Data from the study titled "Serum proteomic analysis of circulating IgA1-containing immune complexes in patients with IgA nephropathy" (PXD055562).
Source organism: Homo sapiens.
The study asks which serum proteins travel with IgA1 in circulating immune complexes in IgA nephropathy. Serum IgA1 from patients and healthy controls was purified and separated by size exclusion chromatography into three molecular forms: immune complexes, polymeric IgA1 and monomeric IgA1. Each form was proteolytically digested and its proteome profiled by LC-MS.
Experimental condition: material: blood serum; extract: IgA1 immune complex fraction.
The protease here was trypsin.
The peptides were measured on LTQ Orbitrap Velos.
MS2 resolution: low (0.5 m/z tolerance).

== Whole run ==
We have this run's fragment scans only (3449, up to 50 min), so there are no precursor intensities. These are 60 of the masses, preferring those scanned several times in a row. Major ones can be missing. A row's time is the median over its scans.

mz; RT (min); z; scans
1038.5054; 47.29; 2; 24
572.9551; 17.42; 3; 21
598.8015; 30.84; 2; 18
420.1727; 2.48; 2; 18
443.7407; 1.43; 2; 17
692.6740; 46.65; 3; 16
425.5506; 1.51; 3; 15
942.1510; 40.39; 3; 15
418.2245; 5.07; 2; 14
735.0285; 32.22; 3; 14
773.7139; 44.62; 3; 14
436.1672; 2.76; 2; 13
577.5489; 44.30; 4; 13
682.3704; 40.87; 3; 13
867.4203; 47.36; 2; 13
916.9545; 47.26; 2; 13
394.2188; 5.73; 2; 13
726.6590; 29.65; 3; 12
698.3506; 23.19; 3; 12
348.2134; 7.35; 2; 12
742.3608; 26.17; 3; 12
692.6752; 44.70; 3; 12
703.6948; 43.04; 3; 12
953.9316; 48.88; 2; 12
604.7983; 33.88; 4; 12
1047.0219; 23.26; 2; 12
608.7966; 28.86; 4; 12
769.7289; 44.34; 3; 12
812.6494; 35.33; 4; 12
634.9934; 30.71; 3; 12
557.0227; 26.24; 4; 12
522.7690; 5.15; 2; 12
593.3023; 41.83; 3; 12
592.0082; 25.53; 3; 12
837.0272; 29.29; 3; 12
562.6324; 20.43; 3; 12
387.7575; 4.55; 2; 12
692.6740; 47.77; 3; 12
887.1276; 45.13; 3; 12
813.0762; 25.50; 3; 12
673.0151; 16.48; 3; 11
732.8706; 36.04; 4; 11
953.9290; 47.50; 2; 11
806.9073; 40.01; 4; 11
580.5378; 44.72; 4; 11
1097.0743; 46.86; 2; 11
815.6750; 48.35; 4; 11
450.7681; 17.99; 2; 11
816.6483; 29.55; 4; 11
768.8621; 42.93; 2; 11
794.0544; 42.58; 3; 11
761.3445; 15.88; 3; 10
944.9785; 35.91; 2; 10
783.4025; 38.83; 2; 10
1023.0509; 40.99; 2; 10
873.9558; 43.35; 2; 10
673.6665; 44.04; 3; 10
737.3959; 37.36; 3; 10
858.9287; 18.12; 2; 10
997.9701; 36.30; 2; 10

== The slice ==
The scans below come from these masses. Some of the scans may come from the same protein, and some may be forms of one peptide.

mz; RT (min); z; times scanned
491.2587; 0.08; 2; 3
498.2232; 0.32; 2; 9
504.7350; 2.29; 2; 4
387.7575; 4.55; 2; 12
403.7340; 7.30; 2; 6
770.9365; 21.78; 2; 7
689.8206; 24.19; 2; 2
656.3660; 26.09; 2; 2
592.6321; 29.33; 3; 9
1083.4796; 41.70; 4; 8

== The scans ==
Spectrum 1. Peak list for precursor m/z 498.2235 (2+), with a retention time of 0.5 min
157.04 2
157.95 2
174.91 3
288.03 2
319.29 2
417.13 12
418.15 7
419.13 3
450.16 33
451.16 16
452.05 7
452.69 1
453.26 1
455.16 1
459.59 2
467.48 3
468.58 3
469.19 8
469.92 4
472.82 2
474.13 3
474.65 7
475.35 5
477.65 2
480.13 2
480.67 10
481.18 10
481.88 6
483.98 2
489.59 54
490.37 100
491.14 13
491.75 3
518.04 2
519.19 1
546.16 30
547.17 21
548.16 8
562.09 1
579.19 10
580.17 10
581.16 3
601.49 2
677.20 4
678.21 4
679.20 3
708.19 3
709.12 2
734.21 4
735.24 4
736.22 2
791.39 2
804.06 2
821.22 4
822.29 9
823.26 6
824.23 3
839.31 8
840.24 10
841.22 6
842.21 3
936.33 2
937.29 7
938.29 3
Best hit: RMEEMGSR (confidence 0.99)
Source protein: Apolipoprotein E (APOE, P02649)
Fragment assignments: 450.16 [y4]; 579.19 [y5]; 708.19 [y6]; 839.31 [y7]; 288.03 [b2]; 417.13 [b3]; 546.16 [b4]; 677.20 [b5]; 734.21 [b6]; 157.95 [y1-NH3]; 822.29 [y7-NH3]; 489.59 [precursor-H2O++]

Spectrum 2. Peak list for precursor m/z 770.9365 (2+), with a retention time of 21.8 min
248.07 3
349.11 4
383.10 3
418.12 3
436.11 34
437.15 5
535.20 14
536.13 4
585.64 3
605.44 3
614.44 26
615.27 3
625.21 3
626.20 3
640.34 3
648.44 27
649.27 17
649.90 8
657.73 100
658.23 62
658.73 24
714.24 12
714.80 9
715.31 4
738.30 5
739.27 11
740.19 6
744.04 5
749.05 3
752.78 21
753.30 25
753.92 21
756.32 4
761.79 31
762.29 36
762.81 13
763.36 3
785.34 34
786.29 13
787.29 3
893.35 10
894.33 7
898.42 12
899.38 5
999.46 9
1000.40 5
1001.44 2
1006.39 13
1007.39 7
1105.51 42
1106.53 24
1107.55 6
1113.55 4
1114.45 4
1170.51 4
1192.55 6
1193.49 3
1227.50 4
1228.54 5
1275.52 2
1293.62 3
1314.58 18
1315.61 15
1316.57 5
Best hit: LLSGGNTLHLVSTTK (confidence 0.99)
Source protein: Apolipoprotein B-100 (APOB, P04114)
Fragment assignments: 248.07 [y2]; 349.11 [y3]; 436.11 [y4]; 535.20 [y5]; 648.44 [y6]; 785.34 [y7]; 898.42 [y8]; 999.46 [y9]; 1113.55 [y10]; 1170.51 [y11]; 585.64 [y11++]; 1227.50 [y12]; 614.44 [y12++]; 1314.58 [y13]; 657.73 [y13++]; 714.24 [y14++]; 756.32 [b8]; 893.35 [b9]; 1006.39 [b10]; 1105.51 [b11]; 1192.55 [b12]; 1293.62 [b13]; 418.12 [y4-H2O]; 625.21 [b7-H2O]; 738.30 [b8-H2O]; 739.27 [b8-NH3]; 1275.52 [b13-H2O]; 762.29 [precursor-H2O++]; 437.15 [y4 isotope]; 536.13 [y5 isotope]; 740.19 [b8-NH3 isotope]; 786.29 [y7 isotope]; 894.33 [b9 isotope]; 899.38 [y8 isotope]; 1000.40 [y9 isotope]; 1007.39 [b10 isotope]; 1106.53 [b11 isotope]; 1193.49 [b12 isotope]; 1315.61 [y13 isotope]

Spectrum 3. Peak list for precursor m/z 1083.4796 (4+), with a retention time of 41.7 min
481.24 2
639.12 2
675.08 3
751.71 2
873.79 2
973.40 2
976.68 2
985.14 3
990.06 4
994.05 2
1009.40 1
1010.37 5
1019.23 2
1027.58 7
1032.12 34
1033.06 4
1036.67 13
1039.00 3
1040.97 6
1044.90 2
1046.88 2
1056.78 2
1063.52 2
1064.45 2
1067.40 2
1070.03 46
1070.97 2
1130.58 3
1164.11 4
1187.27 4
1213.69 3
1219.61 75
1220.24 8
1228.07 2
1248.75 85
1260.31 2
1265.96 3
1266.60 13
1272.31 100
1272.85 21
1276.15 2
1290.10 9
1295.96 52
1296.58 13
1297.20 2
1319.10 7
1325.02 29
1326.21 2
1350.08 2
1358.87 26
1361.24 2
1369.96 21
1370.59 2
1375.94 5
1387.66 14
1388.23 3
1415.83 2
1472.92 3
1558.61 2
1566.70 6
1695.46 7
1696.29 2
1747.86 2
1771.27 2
Best hit: GISTSAASPAVGTVGMDMDEDDDFSKWNFYYSPQSSPDKK (confidence 0.90)
Source protein: Apolipoprotein B-100 (APOB, P04114)
Fragment assignments: 973.40 [y9]; 1472.92 [y24++]; 1566.70 [y26++]; 1044.90 [y26+++]; 1695.46 [y29++]; 1130.58 [y29+++]; 1187.27 [y31+++]; 1219.61 [y32+++]; 1248.75 [y33+++]; 1272.31 [y34+++]; 1295.96 [y35+++]; 1325.02 [y36+++]; 1358.87 [y37+++]; 1387.66 [b16]; 1290.10 [y35-H2O+++]; 1220.24 [b25-H2O++]; 1266.60 [y34-H2O+++ or y34-NH3+++]

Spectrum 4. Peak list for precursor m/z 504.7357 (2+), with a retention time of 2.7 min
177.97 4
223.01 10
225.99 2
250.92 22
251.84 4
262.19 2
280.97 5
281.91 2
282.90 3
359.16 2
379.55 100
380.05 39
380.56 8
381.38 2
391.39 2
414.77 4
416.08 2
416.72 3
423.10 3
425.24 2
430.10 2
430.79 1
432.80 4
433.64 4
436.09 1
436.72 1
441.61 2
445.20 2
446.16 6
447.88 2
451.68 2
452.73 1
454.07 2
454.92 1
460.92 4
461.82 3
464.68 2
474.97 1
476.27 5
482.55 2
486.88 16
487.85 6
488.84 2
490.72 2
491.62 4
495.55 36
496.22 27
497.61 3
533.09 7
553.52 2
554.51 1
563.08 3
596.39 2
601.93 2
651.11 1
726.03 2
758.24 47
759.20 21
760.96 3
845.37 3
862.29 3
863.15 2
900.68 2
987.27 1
Best hit: YSPQSSPDK (confidence 0.99)
Source protein: Apolipoprotein B-100 (APOB, P04114)
Fragment assignments: 446.16 [y4]; 533.09 [y5]; 758.24 [y7]; 379.55 [y7++]; 845.37 [y8]; 423.10 [y8++]; 250.92 [b2]; 563.08 [b5]; 862.29 [b8]; 223.01 [a2]; 495.55 [precursor-H2O++]; 759.20 [y7 isotope]

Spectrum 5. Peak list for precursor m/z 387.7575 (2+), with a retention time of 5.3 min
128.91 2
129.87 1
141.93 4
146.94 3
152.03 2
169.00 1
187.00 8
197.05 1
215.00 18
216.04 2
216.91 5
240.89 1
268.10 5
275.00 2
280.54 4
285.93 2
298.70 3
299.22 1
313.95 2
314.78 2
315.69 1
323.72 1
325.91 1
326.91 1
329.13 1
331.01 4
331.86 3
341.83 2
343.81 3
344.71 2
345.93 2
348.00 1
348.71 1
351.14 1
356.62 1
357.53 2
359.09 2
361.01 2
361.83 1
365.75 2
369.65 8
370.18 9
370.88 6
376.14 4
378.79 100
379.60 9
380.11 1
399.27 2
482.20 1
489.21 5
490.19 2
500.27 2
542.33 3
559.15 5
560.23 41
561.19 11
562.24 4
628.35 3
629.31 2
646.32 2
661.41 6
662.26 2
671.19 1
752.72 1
Best hit: LTALTKK (confidence 0.99)
Source protein: Apolipoprotein B-100 (APOB, P04114)
Fragment assignments: 146.94 [y1]; 376.14 [y3]; 489.21 [y4]; 560.23 [y5]; 280.54 [y5++]; 661.41 [y6]; 215.00 [b2]; 500.27 [b5]; 628.35 [b6]; 128.91 [y1-H2O]; 542.33 [y5-H2O]; 268.10 [b3-H2O]; 187.00 [a2]; 378.79 [precursor-H2O++]; 490.19 [y4 isotope]; 561.19 [y5 isotope]; 662.26 [y6 isotope]

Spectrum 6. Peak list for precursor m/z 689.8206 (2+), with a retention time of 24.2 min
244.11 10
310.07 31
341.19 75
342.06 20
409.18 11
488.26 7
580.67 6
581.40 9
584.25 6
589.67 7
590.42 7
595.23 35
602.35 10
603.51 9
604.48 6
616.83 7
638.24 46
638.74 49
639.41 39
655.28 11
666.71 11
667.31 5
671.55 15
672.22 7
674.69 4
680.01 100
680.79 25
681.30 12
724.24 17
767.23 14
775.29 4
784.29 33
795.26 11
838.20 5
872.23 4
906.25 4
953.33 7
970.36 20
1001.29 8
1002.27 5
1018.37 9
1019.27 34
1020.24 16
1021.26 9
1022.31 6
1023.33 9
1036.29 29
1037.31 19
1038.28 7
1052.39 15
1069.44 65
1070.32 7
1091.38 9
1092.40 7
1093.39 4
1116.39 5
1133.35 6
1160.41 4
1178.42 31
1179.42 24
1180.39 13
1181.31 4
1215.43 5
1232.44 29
Best hit: NLQNNAEWVYQ (confidence 0.99)
Source protein: Apolipoprotein B-100 (APOB, P04114)
Fragment assignments: 310.07 [y2]; 409.18 [y3]; 595.23 [y4]; 724.24 [y5]; 795.26 [y6]; 1023.33 [y8]; 584.25 [b5]; 655.28 [b6]; 784.29 [b7]; 970.36 [b8]; 1069.44 [b9]; 1232.44 [b10]; 1133.35 [y9-H2O]; 638.24 [b6-NH3]; 767.23 [b7-NH3]; 953.33 [b8-NH3]; 1052.39 [b9-NH3]; 1215.43 [b10-NH3]; 1070.32 [b9 isotope]

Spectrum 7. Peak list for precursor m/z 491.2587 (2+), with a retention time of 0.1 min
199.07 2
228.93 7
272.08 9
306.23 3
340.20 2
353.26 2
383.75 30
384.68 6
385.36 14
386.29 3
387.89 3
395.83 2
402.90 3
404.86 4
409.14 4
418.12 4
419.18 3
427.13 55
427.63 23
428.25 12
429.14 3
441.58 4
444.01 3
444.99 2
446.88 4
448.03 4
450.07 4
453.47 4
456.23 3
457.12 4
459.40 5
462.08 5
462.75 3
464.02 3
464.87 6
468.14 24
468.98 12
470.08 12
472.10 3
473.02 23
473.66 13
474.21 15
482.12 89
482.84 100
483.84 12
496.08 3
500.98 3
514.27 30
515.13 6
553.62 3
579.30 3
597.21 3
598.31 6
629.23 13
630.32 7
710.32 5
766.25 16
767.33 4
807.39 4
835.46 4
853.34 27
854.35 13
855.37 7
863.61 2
Best hit: KSHDELPR (confidence 0.99)
Source protein: Apolipoprotein B-100 (APOB, P04114)
Fragment assignments: 272.08 [y2]; 385.36 [y3]; 514.27 [y4]; 629.23 [y5]; 766.25 [y6]; 383.75 [y6++]; 853.34 [y7]; 427.13 [y7++]; 353.26 [b3]; 468.14 [b4]; 597.21 [b5]; 710.32 [b6]; 807.39 [b7]; 199.07 [b2-NH3]; 450.07 [b4-H2O]; 482.12 [precursor-H2O++]; 386.29 [y3 isotope]; 515.13 [y4 isotope]; 630.32 [y5 isotope]; 767.33 [y6 isotope]; 854.35 [y7 isotope]

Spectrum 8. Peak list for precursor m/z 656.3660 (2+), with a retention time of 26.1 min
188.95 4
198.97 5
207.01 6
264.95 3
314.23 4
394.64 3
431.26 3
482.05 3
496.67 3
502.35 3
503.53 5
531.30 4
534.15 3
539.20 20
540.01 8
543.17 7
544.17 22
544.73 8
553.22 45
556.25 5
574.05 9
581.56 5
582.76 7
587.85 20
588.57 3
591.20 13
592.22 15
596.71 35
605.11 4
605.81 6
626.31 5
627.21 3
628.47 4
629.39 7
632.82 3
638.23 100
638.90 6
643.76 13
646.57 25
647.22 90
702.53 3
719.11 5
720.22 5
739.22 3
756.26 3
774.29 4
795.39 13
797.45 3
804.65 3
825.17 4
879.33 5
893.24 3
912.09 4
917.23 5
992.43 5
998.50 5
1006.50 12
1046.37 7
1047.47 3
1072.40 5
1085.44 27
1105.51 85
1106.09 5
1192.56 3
Against scan 2, the neutral mass is about 229.14 Da lighter. Recurring here: scan 2's b8, b10, b11 and b12. Moved by the same mass, divided by the ion's charge: scan 2's y4 to 207.01 (y2 here), y7 to 556.25 (y5 here), y12 to 998.50 (y10 here), y13 to 1085.44 (y11 here), y13++ to 543.17 (y11++ here).
Best hit: LLSGGNTLHLVST (confidence 0.99)
Source protein: Apolipoprotein B-100 (APOB, P04114)
Fragment assignments: 207.01 [y2]; 556.25 [y5]; 998.50 [y10]; 1085.44 [y11]; 543.17 [y11++]; 314.23 [b3]; 756.26 [b8]; 1006.50 [b10]; 1105.51 [b11]; 553.22 [b11++]; 1192.56 [b12]; 596.71 [b12++]; 188.95 [y2-H2O]; 539.20 [y5-NH3]; 626.31 [b7-NH3]; 587.85 [b12-H2O++]; 591.20 [y12-H2O++ or y12-NH3++]; 647.22 [precursor-H2O++]; 540.01 [y5-NH3 isotope]

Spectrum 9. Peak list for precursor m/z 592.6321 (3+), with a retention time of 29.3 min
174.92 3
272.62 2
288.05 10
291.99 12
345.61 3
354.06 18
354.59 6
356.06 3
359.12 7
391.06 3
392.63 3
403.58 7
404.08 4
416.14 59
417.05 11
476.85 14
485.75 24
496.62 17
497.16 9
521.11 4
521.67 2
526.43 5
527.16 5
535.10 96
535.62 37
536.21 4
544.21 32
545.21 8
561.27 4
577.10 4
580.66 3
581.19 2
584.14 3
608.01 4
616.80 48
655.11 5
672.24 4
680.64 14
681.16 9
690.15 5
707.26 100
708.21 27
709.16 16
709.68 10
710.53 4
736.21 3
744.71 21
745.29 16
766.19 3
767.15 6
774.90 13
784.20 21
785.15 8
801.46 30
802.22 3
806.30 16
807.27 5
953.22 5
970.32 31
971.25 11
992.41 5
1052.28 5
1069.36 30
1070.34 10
Compared with scan 6, this peptide measures about 397.25 Da heavier. Shared peaks include scan 6's b5, b6, b7, b8 and b9. Shifted by that mass: scan 6's y2 to 707.26 (y6 here), y3 to 806.30 (y7 here), y4 to 992.41 (y8 here).
Best hit: NLQNNAEWVYQGAIR (confidence 0.99)
Source protein: Apolipoprotein B-100 (APOB, P04114)
Fragment assignments: 174.92 [y1]; 288.05 [y2]; 359.12 [y3]; 416.14 [y4]; 544.21 [y5]; 272.62 [y5++]; 707.26 [y6]; 354.06 [y6++]; 806.30 [y7]; 403.58 [y7++]; 992.41 [y8]; 496.62 [y8++]; 561.27 [y9++]; 774.90 [y13++]; 356.06 [b3]; 584.14 [b5]; 655.11 [b6]; 784.20 [b7]; 392.63 [b7++]; 970.32 [b8]; 485.75 [b8++]; 1069.36 [b9]; 535.10 [b9++]; 616.80 [b10++]; 680.64 [b11++]; 709.68 [b12++]; 744.71 [b13++]; 801.46 [b14++]; 527.16 [y5-NH3]; 476.85 [b8-H2O++]; 417.05 [y4 isotope]; 545.21 [y5 isotope]; 708.21 [y6 isotope]; 785.15 [b7 isotope]; 807.27 [y7 isotope]; 971.25 [b8 isotope]; 1070.34 [b9 isotope]

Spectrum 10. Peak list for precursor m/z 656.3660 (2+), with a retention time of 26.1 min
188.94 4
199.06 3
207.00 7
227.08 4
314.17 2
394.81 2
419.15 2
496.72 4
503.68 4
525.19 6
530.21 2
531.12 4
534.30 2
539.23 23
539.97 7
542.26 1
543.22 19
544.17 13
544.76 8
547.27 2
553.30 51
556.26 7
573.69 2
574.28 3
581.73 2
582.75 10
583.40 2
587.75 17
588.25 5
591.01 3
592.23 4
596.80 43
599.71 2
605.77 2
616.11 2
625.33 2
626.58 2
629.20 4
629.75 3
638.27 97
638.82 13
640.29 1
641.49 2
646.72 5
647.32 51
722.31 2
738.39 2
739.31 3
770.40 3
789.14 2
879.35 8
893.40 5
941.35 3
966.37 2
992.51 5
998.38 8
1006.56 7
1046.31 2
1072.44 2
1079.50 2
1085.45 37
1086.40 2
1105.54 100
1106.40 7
Same precursor as scan 8 and at about the same time. The peaks in common include that scan's b11, b11++, b12++, y2, y5, y10, y11 and y11++.
Best hit: LLSGGNTLHLVST (confidence 0.99)
Source protein: Apolipoprotein B-100 (APOB, P04114)
Fragment assignments: 207.00 [y2]; 419.15 [y4]; 556.26 [y5]; 770.40 [y7]; 941.35 [y9]; 998.38 [y10]; 1085.45 [y11]; 543.22 [y11++]; 227.08 [b2]; 314.17 [b3]; 893.40 [b9]; 1006.56 [b10]; 1105.54 [b11]; 553.30 [b11++]; 596.80 [b12++]; 188.94 [y2-H2O]; 539.23 [y5-NH3]; 525.19 [b6-NH3]; 625.33 [b7-H2O]; 739.31 [b8-NH3]; 587.75 [b12-H2O++]; 199.06 [a2]; 647.32 [precursor-H2O++]; 1086.40 [y11 isotope]; 1106.40 [b11 isotope]

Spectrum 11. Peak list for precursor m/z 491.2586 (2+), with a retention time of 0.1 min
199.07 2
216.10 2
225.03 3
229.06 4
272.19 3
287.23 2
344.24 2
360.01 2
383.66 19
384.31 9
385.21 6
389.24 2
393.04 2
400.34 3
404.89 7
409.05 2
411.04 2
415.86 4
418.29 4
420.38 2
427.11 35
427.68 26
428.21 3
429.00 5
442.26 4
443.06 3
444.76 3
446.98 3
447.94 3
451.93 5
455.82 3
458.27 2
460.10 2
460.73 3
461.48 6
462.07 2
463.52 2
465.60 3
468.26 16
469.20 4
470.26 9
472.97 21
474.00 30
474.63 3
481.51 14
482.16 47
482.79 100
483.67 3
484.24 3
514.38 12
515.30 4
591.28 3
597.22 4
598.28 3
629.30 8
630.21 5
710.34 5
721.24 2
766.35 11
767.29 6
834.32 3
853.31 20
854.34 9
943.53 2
Same precursor as scan 7 and at about the same time. Recurring here: scan 7's y2, y3, y4, y5, y6, y6++, y7 and y7++.
Best hit: KSHDELPR (confidence 0.99)
Source protein: Apolipoprotein B-100 (APOB, P04114)
Fragment assignments: 272.19 [y2]; 385.21 [y3]; 514.38 [y4]; 629.30 [y5]; 766.35 [y6]; 383.66 [y6++]; 853.31 [y7]; 427.11 [y7++]; 216.10 [b2]; 468.26 [b4]; 597.22 [b5]; 710.34 [b6]; 199.07 [b2-NH3]; 482.16 [precursor-H2O++]; 469.20 [b4 isotope]; 515.30 [y4 isotope]; 767.29 [y6 isotope]; 854.34 [y7 isotope]

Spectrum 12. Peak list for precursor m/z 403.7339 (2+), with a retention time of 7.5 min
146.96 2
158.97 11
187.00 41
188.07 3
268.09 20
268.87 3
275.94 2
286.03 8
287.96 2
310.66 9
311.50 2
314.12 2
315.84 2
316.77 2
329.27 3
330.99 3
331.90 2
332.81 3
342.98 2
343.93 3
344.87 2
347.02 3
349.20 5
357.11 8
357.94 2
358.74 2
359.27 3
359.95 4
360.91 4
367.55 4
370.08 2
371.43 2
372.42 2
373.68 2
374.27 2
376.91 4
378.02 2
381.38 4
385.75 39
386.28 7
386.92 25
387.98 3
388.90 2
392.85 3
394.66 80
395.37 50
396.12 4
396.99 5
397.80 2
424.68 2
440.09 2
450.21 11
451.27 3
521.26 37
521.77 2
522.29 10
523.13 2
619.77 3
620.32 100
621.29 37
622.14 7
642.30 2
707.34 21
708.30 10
Best hit: VSVATTTK (confidence 0.99)
Source protein: Apolipoprotein B-100 (APOB, P04114)
Fragment assignments: 349.20 [y3]; 450.21 [y4]; 521.26 [y5]; 620.32 [y6]; 310.66 [y6++]; 707.34 [y7]; 187.00 [b2]; 286.03 [b3]; 357.11 [b4]; 268.09 [b3-H2O]; 642.30 [b7-H2O]; 158.97 [a2]; 394.66 [precursor-H2O++]; 357.94 [b4 isotope]; 451.27 [y4 isotope]; 621.29 [y6 isotope]; 708.30 [y7 isotope]

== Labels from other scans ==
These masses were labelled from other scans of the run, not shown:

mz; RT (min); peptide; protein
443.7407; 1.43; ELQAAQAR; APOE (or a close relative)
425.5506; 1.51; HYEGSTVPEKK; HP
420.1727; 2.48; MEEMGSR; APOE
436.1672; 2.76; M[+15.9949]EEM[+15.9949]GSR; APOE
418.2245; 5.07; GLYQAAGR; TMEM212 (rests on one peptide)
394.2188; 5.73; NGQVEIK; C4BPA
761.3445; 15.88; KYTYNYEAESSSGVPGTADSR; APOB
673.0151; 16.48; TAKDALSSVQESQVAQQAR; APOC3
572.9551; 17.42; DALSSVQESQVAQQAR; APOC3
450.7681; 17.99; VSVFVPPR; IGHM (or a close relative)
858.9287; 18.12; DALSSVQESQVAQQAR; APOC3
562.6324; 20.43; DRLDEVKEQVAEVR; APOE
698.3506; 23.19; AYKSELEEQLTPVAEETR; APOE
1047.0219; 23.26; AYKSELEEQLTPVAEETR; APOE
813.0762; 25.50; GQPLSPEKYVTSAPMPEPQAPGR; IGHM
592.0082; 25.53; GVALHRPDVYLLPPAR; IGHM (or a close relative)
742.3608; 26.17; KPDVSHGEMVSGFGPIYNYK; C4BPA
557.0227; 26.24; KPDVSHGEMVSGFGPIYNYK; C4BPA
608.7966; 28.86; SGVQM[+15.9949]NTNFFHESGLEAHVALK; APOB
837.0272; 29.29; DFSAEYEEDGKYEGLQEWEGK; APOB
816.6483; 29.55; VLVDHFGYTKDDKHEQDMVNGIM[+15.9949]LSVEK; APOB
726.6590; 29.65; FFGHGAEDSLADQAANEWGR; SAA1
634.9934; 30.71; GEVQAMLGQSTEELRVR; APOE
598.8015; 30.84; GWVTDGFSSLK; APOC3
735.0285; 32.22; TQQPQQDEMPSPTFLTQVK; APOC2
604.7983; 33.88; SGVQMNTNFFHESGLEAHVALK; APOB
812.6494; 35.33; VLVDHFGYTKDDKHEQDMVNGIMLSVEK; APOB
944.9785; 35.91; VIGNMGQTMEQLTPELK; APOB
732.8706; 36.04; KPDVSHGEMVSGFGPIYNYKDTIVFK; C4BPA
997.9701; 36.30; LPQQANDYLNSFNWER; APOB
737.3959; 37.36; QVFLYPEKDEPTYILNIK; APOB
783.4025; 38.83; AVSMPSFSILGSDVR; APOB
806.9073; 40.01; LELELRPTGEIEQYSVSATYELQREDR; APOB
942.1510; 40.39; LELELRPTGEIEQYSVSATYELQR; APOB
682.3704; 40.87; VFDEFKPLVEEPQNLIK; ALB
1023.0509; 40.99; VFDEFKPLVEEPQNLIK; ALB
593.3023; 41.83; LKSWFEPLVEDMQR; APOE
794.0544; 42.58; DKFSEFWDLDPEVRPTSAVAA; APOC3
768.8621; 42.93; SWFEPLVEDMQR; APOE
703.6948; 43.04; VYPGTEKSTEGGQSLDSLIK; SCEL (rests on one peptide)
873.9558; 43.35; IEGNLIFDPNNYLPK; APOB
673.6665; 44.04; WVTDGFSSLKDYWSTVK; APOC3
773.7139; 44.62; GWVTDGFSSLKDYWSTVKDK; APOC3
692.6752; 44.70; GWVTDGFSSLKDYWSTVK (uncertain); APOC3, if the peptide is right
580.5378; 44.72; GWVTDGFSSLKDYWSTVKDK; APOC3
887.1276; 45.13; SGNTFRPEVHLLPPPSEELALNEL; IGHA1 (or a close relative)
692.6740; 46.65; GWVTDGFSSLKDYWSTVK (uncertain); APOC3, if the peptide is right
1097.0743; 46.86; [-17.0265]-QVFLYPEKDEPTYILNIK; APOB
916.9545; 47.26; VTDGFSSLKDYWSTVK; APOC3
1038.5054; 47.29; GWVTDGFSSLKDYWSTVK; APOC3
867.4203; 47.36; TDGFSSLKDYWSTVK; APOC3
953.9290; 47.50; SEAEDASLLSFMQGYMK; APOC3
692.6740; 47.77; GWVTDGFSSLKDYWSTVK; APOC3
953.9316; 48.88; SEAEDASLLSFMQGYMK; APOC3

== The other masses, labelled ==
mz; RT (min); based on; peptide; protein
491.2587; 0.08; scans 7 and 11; KSHDELPR; APOB
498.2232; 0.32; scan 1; RMEEMGSR; APOE
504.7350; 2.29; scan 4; YSPQSSPDK; APOB
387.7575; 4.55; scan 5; LTALTKK; APOB
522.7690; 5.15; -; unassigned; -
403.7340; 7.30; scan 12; VSVATTTK; APOB
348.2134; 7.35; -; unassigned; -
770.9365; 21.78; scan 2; LLSGGNTLHLVSTTK; APOB
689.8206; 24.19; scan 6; NLQNNAEWVYQ; APOB
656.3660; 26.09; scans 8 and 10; LLSGGNTLHLVST; APOB
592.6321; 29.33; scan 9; NLQNNAEWVYQGAIR; APOB
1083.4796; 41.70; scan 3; GISTSAASPAVGTVGMDMDEDDDFSKWNFYYSPQSSPDKK; APOB
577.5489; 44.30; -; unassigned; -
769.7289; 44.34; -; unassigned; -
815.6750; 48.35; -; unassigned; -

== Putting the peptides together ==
- Scans 2, 3, 4, 5, 6, 7, 8, 9, 10, 11 and 12: 9 peptides of Apolipoprotein B-100 (APOB, P04114). These scans cover residues 935-949, 2142-2148, 3237-3244, 3423-3430, 3996-4035 and 4107-4121 of its 4563 residues.